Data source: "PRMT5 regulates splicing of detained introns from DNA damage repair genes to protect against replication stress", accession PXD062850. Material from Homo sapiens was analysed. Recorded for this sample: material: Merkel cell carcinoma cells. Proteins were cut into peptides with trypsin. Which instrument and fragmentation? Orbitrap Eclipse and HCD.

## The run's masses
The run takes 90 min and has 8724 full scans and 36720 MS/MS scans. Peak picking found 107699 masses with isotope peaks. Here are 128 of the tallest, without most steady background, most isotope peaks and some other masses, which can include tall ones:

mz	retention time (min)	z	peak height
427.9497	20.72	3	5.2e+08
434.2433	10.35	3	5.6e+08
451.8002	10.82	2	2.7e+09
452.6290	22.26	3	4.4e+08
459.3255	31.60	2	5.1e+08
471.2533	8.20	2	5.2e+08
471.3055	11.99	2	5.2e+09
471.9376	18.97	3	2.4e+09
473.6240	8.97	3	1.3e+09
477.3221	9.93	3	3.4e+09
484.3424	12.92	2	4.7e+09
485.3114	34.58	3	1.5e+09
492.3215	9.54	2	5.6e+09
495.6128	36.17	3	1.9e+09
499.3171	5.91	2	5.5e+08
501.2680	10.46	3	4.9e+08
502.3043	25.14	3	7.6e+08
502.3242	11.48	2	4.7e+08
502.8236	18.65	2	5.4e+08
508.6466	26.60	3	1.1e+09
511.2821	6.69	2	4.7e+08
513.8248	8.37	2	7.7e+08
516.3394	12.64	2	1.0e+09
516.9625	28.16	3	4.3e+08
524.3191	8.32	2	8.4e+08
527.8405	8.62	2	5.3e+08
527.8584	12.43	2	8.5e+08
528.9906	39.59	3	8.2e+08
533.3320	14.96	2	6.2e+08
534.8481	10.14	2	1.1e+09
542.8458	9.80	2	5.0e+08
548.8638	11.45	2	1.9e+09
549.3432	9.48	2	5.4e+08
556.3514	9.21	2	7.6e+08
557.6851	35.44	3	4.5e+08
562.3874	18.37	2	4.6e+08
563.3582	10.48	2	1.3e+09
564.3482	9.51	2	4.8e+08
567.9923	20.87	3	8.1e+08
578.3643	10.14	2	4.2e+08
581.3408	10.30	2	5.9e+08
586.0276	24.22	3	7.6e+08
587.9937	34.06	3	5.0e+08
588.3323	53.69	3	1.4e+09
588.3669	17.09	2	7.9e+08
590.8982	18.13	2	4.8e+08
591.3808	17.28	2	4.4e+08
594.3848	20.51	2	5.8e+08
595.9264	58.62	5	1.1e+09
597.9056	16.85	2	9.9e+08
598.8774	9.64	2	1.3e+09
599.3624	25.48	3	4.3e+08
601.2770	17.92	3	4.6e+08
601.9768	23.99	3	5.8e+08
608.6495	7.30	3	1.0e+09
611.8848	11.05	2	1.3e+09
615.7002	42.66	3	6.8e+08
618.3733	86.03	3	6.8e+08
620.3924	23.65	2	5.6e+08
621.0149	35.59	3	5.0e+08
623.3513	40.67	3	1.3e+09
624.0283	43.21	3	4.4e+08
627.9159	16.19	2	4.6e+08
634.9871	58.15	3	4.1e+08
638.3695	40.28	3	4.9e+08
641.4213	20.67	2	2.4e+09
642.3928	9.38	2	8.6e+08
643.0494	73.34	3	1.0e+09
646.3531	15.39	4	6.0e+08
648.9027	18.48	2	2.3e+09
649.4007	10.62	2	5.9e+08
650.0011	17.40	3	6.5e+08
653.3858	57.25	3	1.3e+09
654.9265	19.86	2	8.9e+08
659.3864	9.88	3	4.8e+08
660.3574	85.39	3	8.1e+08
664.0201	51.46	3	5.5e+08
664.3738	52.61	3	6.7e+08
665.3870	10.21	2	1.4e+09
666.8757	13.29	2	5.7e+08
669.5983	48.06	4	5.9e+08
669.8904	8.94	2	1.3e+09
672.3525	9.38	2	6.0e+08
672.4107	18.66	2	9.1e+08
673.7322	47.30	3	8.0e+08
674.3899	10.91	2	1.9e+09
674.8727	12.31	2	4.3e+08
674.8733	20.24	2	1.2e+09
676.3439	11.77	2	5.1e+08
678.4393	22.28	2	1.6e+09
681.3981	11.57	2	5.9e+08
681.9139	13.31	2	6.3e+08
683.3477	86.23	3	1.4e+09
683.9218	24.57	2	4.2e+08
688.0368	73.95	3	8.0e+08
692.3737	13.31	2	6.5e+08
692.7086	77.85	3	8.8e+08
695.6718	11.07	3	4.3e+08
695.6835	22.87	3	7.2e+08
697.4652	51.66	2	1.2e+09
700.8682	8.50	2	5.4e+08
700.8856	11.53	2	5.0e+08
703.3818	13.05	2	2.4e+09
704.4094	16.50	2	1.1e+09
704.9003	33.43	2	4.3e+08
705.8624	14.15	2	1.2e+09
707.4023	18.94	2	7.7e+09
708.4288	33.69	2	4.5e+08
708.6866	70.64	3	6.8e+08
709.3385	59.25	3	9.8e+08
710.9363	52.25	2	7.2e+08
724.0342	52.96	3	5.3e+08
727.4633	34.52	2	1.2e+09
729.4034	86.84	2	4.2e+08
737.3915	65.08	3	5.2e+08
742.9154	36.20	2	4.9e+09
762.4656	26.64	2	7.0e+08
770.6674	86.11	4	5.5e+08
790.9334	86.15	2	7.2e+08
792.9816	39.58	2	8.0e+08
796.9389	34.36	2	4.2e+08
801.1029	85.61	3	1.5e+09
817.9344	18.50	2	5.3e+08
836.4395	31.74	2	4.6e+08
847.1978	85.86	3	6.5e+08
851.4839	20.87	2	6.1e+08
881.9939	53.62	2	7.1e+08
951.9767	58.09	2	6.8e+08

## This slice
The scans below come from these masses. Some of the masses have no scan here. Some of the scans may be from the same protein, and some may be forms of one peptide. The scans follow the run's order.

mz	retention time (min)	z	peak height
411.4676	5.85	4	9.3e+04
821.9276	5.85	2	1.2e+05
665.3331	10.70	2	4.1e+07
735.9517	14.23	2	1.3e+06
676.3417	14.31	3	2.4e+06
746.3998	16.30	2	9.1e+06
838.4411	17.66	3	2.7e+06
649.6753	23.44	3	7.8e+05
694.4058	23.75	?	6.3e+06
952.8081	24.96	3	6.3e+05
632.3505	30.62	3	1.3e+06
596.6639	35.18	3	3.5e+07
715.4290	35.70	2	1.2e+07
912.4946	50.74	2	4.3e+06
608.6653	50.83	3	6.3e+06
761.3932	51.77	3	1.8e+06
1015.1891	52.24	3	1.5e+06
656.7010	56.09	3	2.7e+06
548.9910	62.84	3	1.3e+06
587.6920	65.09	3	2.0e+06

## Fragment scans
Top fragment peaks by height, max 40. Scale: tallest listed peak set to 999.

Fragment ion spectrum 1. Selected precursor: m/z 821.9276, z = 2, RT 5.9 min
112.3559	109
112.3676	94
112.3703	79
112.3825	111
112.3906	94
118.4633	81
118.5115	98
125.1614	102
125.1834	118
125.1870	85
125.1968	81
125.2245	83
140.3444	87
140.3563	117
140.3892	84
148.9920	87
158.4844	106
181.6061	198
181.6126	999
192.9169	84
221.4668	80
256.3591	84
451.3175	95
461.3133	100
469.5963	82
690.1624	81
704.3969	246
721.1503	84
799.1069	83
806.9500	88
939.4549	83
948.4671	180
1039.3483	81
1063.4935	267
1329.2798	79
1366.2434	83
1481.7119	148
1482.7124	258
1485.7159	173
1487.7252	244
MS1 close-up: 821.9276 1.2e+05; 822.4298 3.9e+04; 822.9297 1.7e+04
Best hit: (+304.21)-RGADEDDEK(+304.21)
Reliability: 98%
Close rivals: none
Peak identities:
| m/z | ion |
|---|---|
| 451.32 | y1 |
| 461.31 | b1 |
| 704.40 | b4 |
| 939.45 | y5 |
| 948.47 | b6 |
| 1063.49 | b7 |

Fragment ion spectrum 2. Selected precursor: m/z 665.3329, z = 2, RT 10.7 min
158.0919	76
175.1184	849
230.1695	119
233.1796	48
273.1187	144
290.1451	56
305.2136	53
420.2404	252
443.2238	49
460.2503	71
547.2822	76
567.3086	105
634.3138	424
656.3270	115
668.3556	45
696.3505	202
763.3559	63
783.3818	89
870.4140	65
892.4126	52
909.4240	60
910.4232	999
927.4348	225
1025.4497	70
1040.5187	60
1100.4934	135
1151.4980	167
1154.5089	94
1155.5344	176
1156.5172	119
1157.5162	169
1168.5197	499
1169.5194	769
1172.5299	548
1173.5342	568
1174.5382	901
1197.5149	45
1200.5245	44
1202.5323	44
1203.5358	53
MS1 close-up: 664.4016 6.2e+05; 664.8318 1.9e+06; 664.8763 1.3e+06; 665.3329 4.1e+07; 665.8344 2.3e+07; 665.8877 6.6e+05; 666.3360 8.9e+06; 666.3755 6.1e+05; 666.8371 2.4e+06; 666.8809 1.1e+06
Best hit: (+304.21)-DFESSGLDR
Reliability: 99%
Close rivals: none
Peak identities:
| m/z | ion |
|---|---|
| 158.09 | y1-NH3 |
| 175.12 | y1 |
| 273.12 | y2-NH3 |
| 290.15 | y2 |
| 305.21 | intact tag |
| 420.24 | b1 |
| 443.22 | y4-NH3 |
| 460.25 | y4 |
| 547.28 | y5 |
| 567.31 | b2 |
| 634.31 | y6 |
| 656.33 | prec-H2O(2+) |
| 668.36 | a3 |
| 696.35 | b3 |
| 763.36 | y7 |
| 783.38 | b4 |
| 870.41 | b5 |
| 892.41 | y8-H2O |
| 909.42 | b6-H2O |
| 910.42 | y8 |
| 927.43 | b6 |
| 1040.52 | b7 |

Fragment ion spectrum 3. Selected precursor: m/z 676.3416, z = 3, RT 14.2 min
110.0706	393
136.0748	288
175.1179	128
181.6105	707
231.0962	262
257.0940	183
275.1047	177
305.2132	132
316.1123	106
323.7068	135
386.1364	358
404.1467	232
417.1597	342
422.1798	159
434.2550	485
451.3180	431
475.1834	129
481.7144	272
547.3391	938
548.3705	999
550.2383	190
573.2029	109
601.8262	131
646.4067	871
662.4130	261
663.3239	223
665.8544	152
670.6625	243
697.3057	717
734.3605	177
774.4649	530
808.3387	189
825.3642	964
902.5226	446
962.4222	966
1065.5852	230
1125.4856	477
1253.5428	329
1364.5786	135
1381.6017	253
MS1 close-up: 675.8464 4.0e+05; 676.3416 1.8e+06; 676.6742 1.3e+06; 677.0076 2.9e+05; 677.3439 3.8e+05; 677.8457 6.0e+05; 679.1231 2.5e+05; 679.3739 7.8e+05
Best hit: (+304.21)-ELVQQYHQFQC(+57.02)SR
Reliability: 99%
Close rivals: none
Peak identities:
| m/z | ion |
|---|---|
| 110.07 | immonium H |
| 136.07 | immonium Y |
| 175.12 | y1 |
| 305.21 | intact tag |
| 422.18 | y3 |
| 434.26 | b1 |
| 481.71 | y7(2+) |
| 547.34 | b2 |
| 550.24 | y4 |
| 601.83 | b7(2+) |
| 646.41 | b3 |
| 665.85 | b8(2+) |
| 670.66 | prec-NH3(3+) |
| 697.31 | y5 |
| 774.46 | b4 |
| 808.34 | y6-NH3 |
| 825.36 | y6 |
| 902.52 | b5 |
| 962.42 | y7 |
| 1065.59 | b6 |
| 1125.49 | y8 |
| 1253.54 | y9 |
| 1364.58 | y10-NH3 |
| 1381.60 | y10 |

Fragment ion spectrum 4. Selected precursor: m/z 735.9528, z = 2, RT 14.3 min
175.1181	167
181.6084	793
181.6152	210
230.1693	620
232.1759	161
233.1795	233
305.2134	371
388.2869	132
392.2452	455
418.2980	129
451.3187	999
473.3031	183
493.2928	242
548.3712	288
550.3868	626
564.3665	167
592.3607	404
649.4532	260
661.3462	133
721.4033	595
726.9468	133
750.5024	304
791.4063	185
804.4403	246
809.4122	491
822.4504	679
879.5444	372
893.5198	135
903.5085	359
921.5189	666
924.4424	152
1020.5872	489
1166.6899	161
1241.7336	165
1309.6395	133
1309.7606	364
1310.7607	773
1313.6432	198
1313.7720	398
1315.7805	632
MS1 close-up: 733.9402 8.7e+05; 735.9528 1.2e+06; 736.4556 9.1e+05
Best hit: (+304.21)-STVETVVK(+304.21)
Reliability: 99%
Close rivals: none
Peak identities:
| m/z | ion |
|---|---|
| 305.21 | intact tag |
| 392.25 | b1 |
| 451.32 | y1 |
| 493.29 | b2 |
| 550.39 | y2 |
| 564.37 | a3 |
| 592.36 | b3 |
| 649.45 | y3 |
| 721.40 | b4 |
| 726.95 | prec-H2O(2+) |
| 750.50 | y4 |
| 804.44 | b5-H2O |
| 822.45 | b5 |
| 879.54 | y5 |
| 893.52 | a6 |
| 903.51 | b6-H2O |
| 921.52 | b6 |
| 1020.59 | b7 |

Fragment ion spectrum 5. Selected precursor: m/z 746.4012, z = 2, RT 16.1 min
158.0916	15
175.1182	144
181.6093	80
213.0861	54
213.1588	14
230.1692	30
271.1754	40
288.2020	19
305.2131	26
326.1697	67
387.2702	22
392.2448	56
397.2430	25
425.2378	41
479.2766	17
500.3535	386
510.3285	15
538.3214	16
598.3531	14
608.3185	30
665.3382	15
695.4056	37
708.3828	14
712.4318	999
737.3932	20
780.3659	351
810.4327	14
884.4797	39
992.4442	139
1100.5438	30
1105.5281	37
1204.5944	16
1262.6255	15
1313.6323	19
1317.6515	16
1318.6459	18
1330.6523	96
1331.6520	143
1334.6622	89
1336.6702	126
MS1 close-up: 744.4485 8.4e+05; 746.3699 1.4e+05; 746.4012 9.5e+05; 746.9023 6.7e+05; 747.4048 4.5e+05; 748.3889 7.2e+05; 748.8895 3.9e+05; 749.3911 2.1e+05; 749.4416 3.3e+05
Best hit: (+304.21)-SSEGDPDLVLR
Reliability: 99%
Close rivals: none
Peak identities:
| m/z | ion |
|---|---|
| 158.09 | y1-NH3 |
| 175.12 | y1 |
| 213.09 | internal DP |
| 213.16 | internal LV |
| 271.18 | y2-NH3 |
| 288.20 | y2 |
| 305.21 | intact tag |
| 326.17 | internal PDL |
| 387.27 | y3 |
| 392.24 | b1 |
| 425.24 | internal PDLV |
| 479.28 | b2 |
| 500.35 | y4 |
| 538.32 | internal PDLVL |
| 598.35 | y5-NH3 |
| 608.32 | b3 |
| 665.34 | b4 |
| 695.41 | y6-NH3 |
| 712.43 | y6 |
| 737.39 | prec-H2O(2+) |
| 780.37 | b5 |
| 810.43 | y7-NH3 |
| 884.48 | y8 |
| 992.44 | b7 |
| 1100.54 | y10 |
| 1105.53 | b8 |
| 1204.59 | b9 |

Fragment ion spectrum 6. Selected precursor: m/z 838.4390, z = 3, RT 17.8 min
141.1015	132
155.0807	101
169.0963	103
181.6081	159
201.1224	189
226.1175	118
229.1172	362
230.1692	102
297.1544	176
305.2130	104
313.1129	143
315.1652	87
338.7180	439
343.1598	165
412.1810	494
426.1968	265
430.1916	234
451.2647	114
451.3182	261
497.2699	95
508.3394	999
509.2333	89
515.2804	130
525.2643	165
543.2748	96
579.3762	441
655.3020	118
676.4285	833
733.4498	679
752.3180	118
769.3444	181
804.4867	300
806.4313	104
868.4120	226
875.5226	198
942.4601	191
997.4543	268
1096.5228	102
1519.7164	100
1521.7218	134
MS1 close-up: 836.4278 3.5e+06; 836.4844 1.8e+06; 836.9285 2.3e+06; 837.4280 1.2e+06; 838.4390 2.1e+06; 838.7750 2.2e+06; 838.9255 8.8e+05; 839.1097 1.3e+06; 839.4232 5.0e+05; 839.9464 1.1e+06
Best hit: VENSIPAAGETQNVEVAAGPAGK(+304.21)
Reliability: 99%
Close rivals: none
Peak identities:
| m/z | ion |
|---|---|
| 141.10 | internal PA-CO |
| 155.08 | internal GP |
| 169.10 | internal PA |
| 201.12 | a2 |
| 226.12 | internal AGP |
| 229.12 | b2 |
| 297.15 | internal PAAG |
| 305.21 | intact tag |
| 315.17 | a3 |
| 338.72 | y4(2+) |
| 343.16 | b3 |
| 412.18 | b4-H2O |
| 426.20 | internal PAAGE |
| 430.19 | b4 |
| 451.32 | y1 |
| 508.34 | y2 |
| 515.28 | a5 |
| 525.26 | b5-H2O |
| 543.27 | b5 |
| 579.38 | y3 |
| 676.43 | y4 |
| 733.45 | y5 |
| 804.49 | y6 |
| 875.52 | y7 |
| 1521.72 | b15-H2O |

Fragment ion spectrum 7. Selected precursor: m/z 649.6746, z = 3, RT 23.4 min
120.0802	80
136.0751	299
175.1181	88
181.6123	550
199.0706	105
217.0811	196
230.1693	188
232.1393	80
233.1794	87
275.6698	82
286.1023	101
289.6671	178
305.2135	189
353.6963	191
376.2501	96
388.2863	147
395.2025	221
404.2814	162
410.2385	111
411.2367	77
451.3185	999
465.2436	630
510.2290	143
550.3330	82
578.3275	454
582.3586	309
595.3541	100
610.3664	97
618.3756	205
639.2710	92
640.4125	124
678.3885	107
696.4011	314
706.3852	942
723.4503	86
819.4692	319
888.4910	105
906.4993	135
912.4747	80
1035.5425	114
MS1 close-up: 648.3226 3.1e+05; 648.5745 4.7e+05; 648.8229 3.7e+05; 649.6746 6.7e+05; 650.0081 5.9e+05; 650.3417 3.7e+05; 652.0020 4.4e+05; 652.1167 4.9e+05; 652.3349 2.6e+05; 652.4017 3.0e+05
Best hit: (+304.21)-C(+57.02)LQLSESENMK(+304.21)
Reliability: 99%
Close rivals: none
Peak identities:
| m/z | ion |
|---|---|
| 199.07 | internal SE-H2O |
| 217.08 | internal SE |
| 305.21 | intact tag |
| 451.32 | y1 |
| 465.24 | b1 |
| 550.33 | a2 |
| 578.33 | b2 |
| 582.36 | y2 |
| 678.39 | a3 |
| 696.40 | y3 |
| 706.39 | b3 |
| 819.47 | b4 |
| 888.49 | b5-H2O |
| 906.50 | b5 |
| 912.47 | y5 |
| 1035.54 | b6 |

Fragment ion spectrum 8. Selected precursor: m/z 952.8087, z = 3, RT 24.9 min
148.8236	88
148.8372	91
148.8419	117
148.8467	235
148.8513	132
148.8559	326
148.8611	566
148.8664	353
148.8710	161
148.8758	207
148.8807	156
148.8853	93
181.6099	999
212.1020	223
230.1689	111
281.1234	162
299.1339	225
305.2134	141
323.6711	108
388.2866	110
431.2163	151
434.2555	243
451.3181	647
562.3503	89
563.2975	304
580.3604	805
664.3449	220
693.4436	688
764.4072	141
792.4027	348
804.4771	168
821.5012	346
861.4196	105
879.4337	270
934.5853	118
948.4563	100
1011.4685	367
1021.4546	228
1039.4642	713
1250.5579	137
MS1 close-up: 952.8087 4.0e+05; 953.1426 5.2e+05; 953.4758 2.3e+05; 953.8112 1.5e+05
Best hit: (+304.21)-EETQSC(+57.02)PNSLEDNNLQLEK(+304.21)
Reliability: 99%
Close rivals: none
Peak identities:
| m/z | ion |
|---|---|
| 212.10 | internal PN |
| 281.12 | internal PNS-H2O |
| 299.13 | internal PNS |
| 305.21 | intact tag |
| 434.26 | b1 |
| 451.32 | y1 |
| 562.35 | y2-H2O |
| 563.30 | b2 |
| 580.36 | y2 |
| 664.34 | b3 |
| 693.44 | y3 |
| 764.41 | a4 |
| 792.40 | b4 |
| 804.48 | y4-NH3 |
| 821.50 | y4 |
| 861.42 | b5-H2O |
| 879.43 | b5 |
| 934.59 | y5 |
| 1011.47 | a6 |
| 1021.45 | b6-H2O |
| 1039.46 | b6 |
| 1250.56 | b8 |

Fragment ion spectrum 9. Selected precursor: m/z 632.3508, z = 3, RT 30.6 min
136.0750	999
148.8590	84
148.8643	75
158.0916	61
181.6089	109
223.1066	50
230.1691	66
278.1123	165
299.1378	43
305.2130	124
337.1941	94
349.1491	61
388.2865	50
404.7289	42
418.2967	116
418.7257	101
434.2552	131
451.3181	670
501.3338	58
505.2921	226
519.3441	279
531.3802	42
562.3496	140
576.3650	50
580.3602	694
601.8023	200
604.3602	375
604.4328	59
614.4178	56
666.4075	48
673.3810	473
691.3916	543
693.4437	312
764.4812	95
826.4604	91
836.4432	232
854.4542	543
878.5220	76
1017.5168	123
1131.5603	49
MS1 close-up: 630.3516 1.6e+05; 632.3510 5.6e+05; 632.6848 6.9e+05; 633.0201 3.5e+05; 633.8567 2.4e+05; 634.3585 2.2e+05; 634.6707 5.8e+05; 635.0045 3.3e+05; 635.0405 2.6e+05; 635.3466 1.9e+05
Best hit: (+304.21)-EAVSYYNALEK(+304.21)
Reliability: 99%
Close rivals: none
Peak identities:
| m/z | ion |
|---|---|
| 136.08 | immonium Y |
| 278.11 | internal YN |
| 305.21 | intact tag |
| 349.15 | internal YNA |
| 434.26 | b1 |
| 451.32 | y1 |
| 505.29 | b2 |
| 562.35 | y2-H2O |
| 576.37 | a3 |
| 580.36 | y2 |
| 604.36 | b3 |
| 673.38 | b4-H2O |
| 691.39 | b4 |
| 693.44 | y3 |
| 764.48 | y4 |
| 826.46 | a5 |
| 836.44 | b5-H2O |
| 854.45 | b5 |
| 878.52 | y5 |
| 1017.52 | b6 |
| 1131.56 | b7 |

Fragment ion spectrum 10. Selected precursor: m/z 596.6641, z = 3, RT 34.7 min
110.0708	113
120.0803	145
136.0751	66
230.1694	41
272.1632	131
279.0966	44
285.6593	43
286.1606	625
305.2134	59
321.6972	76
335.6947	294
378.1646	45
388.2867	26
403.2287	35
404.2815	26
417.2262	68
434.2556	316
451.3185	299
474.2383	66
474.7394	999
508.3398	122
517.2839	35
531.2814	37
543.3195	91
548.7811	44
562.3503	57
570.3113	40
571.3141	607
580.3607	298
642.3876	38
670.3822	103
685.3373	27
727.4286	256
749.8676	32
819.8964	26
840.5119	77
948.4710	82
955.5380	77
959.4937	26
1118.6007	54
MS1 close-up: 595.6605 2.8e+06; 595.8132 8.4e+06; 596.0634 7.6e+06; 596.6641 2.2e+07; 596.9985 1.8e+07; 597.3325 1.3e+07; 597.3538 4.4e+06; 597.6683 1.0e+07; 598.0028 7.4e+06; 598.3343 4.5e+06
Best hit: (+304.21)-EHVYDLFEK(+304.21)
Reliability: 99%
Close rivals: none
Peak identities:
| m/z | ion |
|---|---|
| 110.07 | immonium H |
| 120.08 | immonium F |
| 136.08 | immonium Y |
| 279.10 | internal YD |
| 286.16 | b2(2+) |
| 305.21 | intact tag |
| 335.69 | b3(2+) |
| 378.16 | internal VYD |
| 417.23 | b4(2+) |
| 434.26 | b1 |
| 451.32 | y1 |
| 474.74 | b5(2+) |
| 531.28 | b6(2+) |
| 543.32 | a2 |
| 562.35 | y2-H2O |
| 571.31 | b2 |
| 580.36 | y2 |
| 642.39 | a3 |
| 670.38 | b3 |
| 727.43 | y3 |
| 840.51 | y4 |
| 948.47 | b5 |
| 955.54 | y5 |
| 1118.60 | y6 |

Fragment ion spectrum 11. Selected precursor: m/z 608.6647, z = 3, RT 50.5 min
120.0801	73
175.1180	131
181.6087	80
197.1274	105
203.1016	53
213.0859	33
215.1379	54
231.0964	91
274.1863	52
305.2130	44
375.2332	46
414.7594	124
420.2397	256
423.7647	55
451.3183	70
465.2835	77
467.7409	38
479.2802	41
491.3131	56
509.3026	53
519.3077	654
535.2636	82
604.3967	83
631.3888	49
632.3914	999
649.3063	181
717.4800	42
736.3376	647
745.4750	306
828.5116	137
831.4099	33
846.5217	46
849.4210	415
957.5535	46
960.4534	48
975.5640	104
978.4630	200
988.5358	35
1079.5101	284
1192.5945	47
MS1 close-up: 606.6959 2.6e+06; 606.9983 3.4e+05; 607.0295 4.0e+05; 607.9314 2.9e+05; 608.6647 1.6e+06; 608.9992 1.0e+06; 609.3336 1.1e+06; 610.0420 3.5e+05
Best hit: (+304.21)-DVLLTELSNC(+57.02)TVR
Reliability: 99%
Close rivals: none
Peak identities:
| m/z | ion |
|---|---|
| 175.12 | y1 |
| 197.13 | internal LT-H2O |
| 203.10 | internal TE-CO |
| 213.09 | internal TE-H2O |
| 215.14 | internal LT |
| 231.10 | internal TE |
| 274.19 | y2 |
| 305.21 | intact tag |
| 375.23 | y3 |
| 420.24 | b1 |
| 491.31 | a2 |
| 519.31 | b2 |
| 535.26 | y4 |
| 604.40 | a3 |
| 632.39 | b3 |
| 649.31 | y5 |
| 717.48 | a4 |
| 736.34 | y6 |
| 745.48 | b4 |
| 828.51 | b5-H2O |
| 831.41 | y7-H2O |
| 846.52 | b5 |
| 849.42 | y7 |
| 957.55 | b6-H2O |
| 960.45 | y8-H2O |
| 975.56 | b6 |
| 978.46 | y8 |
| 1079.51 | y9 |
| 1192.59 | y10 |

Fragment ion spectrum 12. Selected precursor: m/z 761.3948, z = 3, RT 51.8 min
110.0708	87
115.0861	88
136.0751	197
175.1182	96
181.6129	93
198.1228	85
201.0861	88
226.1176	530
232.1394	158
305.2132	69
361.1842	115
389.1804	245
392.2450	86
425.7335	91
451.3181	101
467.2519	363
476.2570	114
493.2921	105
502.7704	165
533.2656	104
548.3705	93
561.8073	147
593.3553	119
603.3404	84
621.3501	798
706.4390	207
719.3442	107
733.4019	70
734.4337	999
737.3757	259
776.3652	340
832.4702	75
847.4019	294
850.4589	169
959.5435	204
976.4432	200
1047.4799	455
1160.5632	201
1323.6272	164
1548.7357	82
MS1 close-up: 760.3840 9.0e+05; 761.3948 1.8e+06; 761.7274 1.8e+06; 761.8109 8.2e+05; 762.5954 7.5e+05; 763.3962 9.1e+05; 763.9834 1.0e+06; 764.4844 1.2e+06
Best hit: (+304.21)-STQIPQYLAEAGWTAEGR
Reliability: 99%
Close rivals: none
Peak identities:
| m/z | ion |
|---|---|
| 136.08 | immonium Y |
| 175.12 | y1 |
| 198.12 | internal PQ-CO |
| 201.09 | internal AE |
| 226.12 | internal PQ |
| 232.14 | y2 |
| 305.21 | intact tag |
| 361.18 | y3 |
| 389.18 | internal PQY |
| 392.25 | b1 |
| 493.29 | b2 |
| 533.27 | y5 |
| 593.36 | a3 |
| 603.34 | b3-H2O |
| 621.35 | b3 |
| 706.44 | a4 |
| 719.34 | y6 |
| 734.43 | b4 |
| 776.37 | y7 |
| 847.40 | y8 |
| 959.54 | b6 |
| 976.44 | y9 |
| 1047.48 | y10 |
| 1160.56 | y11 |
| 1323.63 | y12 |
| 1548.74 | y14 |

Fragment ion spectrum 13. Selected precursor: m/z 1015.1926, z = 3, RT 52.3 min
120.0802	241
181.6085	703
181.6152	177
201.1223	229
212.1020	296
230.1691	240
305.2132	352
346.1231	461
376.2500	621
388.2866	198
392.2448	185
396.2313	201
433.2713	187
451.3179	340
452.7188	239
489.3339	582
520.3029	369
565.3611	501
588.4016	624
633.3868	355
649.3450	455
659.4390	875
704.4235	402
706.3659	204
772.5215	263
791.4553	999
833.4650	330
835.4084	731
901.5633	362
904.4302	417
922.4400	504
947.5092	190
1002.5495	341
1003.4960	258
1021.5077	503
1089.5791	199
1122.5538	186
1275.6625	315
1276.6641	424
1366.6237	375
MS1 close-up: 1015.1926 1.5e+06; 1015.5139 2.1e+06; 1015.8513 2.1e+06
Best hit: (+304.21)-QSLAENSGTTVVYNPYAALSIEQQR
Reliability: 90%
Close rivals: none
Peak identities:
| m/z | ion |
|---|---|
| 305.21 | intact tag |
| 433.27 | b1 |
| 520.30 | b2 |
| 633.39 | b3 |
| 704.42 | b4 |
| 833.47 | b5 |
| 947.51 | b6 |
| 1275.66 | y11 |
| 1276.66 | y11 isotope |
Further peaks fit a co-eluting peptide: (+304.21)-SQEGESVTEDISFLESPNPENK(+304.21) (3+), giving y1 451.32, y2 565.36, b3 649.35, b4 706.37, y4 791.46, b5 835.41, b6 922.44, y6 1002.55, b7 1021.51, y7 1089.58, b8 1122.55, b10 1366.62

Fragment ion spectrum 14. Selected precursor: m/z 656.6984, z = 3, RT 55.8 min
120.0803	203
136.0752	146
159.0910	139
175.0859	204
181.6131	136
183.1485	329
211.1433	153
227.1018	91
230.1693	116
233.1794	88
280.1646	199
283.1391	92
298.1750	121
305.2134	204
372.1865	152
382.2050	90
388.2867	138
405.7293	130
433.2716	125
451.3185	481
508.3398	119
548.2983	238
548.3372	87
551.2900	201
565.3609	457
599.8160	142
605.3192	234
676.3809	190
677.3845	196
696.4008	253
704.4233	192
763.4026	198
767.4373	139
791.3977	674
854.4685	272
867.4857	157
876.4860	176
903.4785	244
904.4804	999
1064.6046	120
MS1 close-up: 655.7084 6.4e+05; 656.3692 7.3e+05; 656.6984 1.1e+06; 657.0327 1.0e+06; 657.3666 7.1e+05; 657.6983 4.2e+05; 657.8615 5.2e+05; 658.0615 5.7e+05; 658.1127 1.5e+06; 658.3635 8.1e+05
Best hit: (+304.21)-QN(+0.98)GWLPISAMNK(+304.21)
Reliability: 99%
Close rivals: none
Peak identities:
| m/z | ion |
|---|---|
| 159.09 | immonium W |
| 183.15 | internal LP-CO |
| 211.14 | internal LP |
| 280.16 | internal PIS-H2O |
| 298.18 | internal PIS |
| 305.21 | intact tag |
| 433.27 | b1 |
| 451.32 | y1 |
| 548.30 | b2 |
| 548.34 | y2-NH3 |
| 565.36 | y2 |
| 605.32 | b3 |
| 696.40 | y3 |
| 763.40 | a4 |
| 767.44 | y4 |
| 791.40 | b4 |
| 854.47 | y5 |
| 876.49 | a5 |
| 904.48 | b5 |
| 1064.60 | y7 |

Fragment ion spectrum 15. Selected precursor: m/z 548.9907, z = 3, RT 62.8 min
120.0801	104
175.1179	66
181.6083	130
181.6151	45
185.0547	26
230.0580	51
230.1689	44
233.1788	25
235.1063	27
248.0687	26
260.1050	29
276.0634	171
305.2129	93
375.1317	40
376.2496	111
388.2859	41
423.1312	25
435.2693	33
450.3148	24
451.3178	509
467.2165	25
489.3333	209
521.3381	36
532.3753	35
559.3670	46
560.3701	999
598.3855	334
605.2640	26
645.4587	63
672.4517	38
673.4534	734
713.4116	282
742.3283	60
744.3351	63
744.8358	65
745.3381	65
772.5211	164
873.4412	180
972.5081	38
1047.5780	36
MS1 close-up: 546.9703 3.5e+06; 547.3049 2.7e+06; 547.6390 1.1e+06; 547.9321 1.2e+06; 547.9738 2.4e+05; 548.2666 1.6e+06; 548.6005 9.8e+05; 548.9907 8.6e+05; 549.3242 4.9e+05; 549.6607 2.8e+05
Best hit: (+304.21)-ALAIVC(+57.02)DFK(+304.21)
Reliability: 99%
Close rivals: none
Peak identities:
| m/z | ion |
|---|---|
| 120.08 | immonium F |
| 248.07 | internal C(+57.02)D-CO |
| 260.11 | internal VC(+57.02) |
| 276.06 | internal C(+57.02)D |
| 305.21 | intact tag |
| 375.13 | internal VC(+57.02)D |
| 376.25 | b1 |
| 423.13 | internal C(+57.02)DF |
| 451.32 | y1 |
| 489.33 | b2 |
| 532.38 | a3 |
| 560.37 | b3 |
| 598.39 | y2 |
| 645.46 | a4 |
| 673.45 | b4 |
| 713.41 | y3 |
| 772.52 | b5 |
| 873.44 | y4 |
| 972.51 | y5 |
| 1047.58 | b7 |

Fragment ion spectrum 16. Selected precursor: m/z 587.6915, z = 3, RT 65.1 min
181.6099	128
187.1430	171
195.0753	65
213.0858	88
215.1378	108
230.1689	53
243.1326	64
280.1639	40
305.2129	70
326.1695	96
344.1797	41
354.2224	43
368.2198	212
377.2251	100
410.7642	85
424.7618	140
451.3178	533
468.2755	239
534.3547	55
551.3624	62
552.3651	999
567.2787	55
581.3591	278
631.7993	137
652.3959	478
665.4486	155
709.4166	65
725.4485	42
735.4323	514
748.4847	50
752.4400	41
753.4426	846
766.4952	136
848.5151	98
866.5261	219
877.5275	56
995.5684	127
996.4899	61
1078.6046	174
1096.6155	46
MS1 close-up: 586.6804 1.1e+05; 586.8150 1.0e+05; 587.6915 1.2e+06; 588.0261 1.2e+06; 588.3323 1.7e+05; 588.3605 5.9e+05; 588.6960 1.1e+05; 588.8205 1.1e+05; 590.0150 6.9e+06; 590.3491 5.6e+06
Best hit: (+304.21)-YLATLETLTK(+304.21)
Reliability: 99%
Close rivals: none
Peak identities:
| m/z | ion |
|---|---|
| 187.14 | internal TL-CO |
| 215.14 | internal TL |
| 243.13 | internal LE |
| 305.21 | intact tag |
| 326.17 | internal TLE-H2O |
| 344.18 | internal TLE |
| 451.32 | y1 |
| 468.28 | b1 |
| 534.35 | y2-H2O |
| 552.37 | y2 |
| 581.36 | b2 |
| 652.40 | b3 |
| 665.45 | y3 |
| 725.45 | a4 |
| 735.43 | b4-H2O |
| 748.48 | y4-H2O |
| 753.44 | b4 |
| 766.50 | y4 |
| 848.52 | b5-H2O |
| 866.53 | b5 |
| 877.53 | y5-H2O |
| 995.57 | b6 |
| 1078.60 | b7-H2O |
| 1096.62 | b7 |

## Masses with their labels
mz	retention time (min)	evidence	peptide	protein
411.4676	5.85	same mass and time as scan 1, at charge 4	(+304.21)-RGADEDDEK(+304.21)	SART3
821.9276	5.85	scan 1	(+304.21)-RGADEDDEK(+304.21)	SART3
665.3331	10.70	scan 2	(+304.21)-DFESSGLDR	TBCC
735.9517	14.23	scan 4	(+304.21)-STVETVVK(+304.21)	DHX35
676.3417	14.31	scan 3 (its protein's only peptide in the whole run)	(+304.21)-ELVQQYHQFQC(+57.02)SR	BABAM2 (rests on one peptide)
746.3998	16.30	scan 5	(+304.21)-SSEGDPDLVLR	DHX35
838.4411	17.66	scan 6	VENSIPAAGETQNVEVAAGPAGK(+304.21)	SART3
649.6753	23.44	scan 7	(+304.21)-C(+57.02)LQLSESENMK(+304.21)	SPDL1
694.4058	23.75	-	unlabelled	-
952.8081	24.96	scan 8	(+304.21)-EETQSC(+57.02)PNSLEDNNLQLEK(+304.21)	SPDL1
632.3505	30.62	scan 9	(+304.21)-EAVSYYNALEK(+304.21)	SPDL1
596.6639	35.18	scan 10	(+304.21)-EHVYDLFEK(+304.21)	SART3
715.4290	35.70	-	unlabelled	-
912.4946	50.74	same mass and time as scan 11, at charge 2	(+304.21)-DVLLTELSNC(+57.02)TVR	TBCC
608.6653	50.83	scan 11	(+304.21)-DVLLTELSNC(+57.02)TVR	TBCC
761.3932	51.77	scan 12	(+304.21)-STQIPQYLAEAGWTAEGR	DHX35
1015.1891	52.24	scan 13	(+304.21)-QSLAENSGTTVVYNPYAALSIEQQR	DHX35
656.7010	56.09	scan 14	(+304.21)-QN(+0.98)GWLPISAMNK(+304.21)	NDUFV2
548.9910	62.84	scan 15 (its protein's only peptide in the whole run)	(+304.21)-ALAIVC(+57.02)DFK(+304.21)	CDC42BPA (rests on one peptide)
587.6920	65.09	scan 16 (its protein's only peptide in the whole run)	(+304.21)-YLATLETLTK(+304.21)	JAK1 (rests on one peptide)

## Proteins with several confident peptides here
- Scans 1, 6 and 10: 3 peptides of Spliceosome associated factor 3, U4/U6 recycling protein (SART3, Q15020). These scans cover residues 167-175, 623-631 and 647-669 of its 963 residues.
- Scans 2 and 11: 2 peptides of Tubulin-specific chaperone C (TBCC, Q15814). These scans cover residues 205-217 and 302-310 of its 346 residues.
- Scans 4, 5, 12 and 13: 4 peptides of Probable ATP-dependent RNA helicase DHX35 (DHX35, Q9H5Z1). These scans cover residues 27-51, 84-101, 260-267 and 598-608 of its 703 residues.
- Scans 7, 8 and 9: 3 peptides of Protein Spindly (SPDL1, Q96EA4). These scans cover residues 218-228, 416-426 and 485-503 of its 605 residues.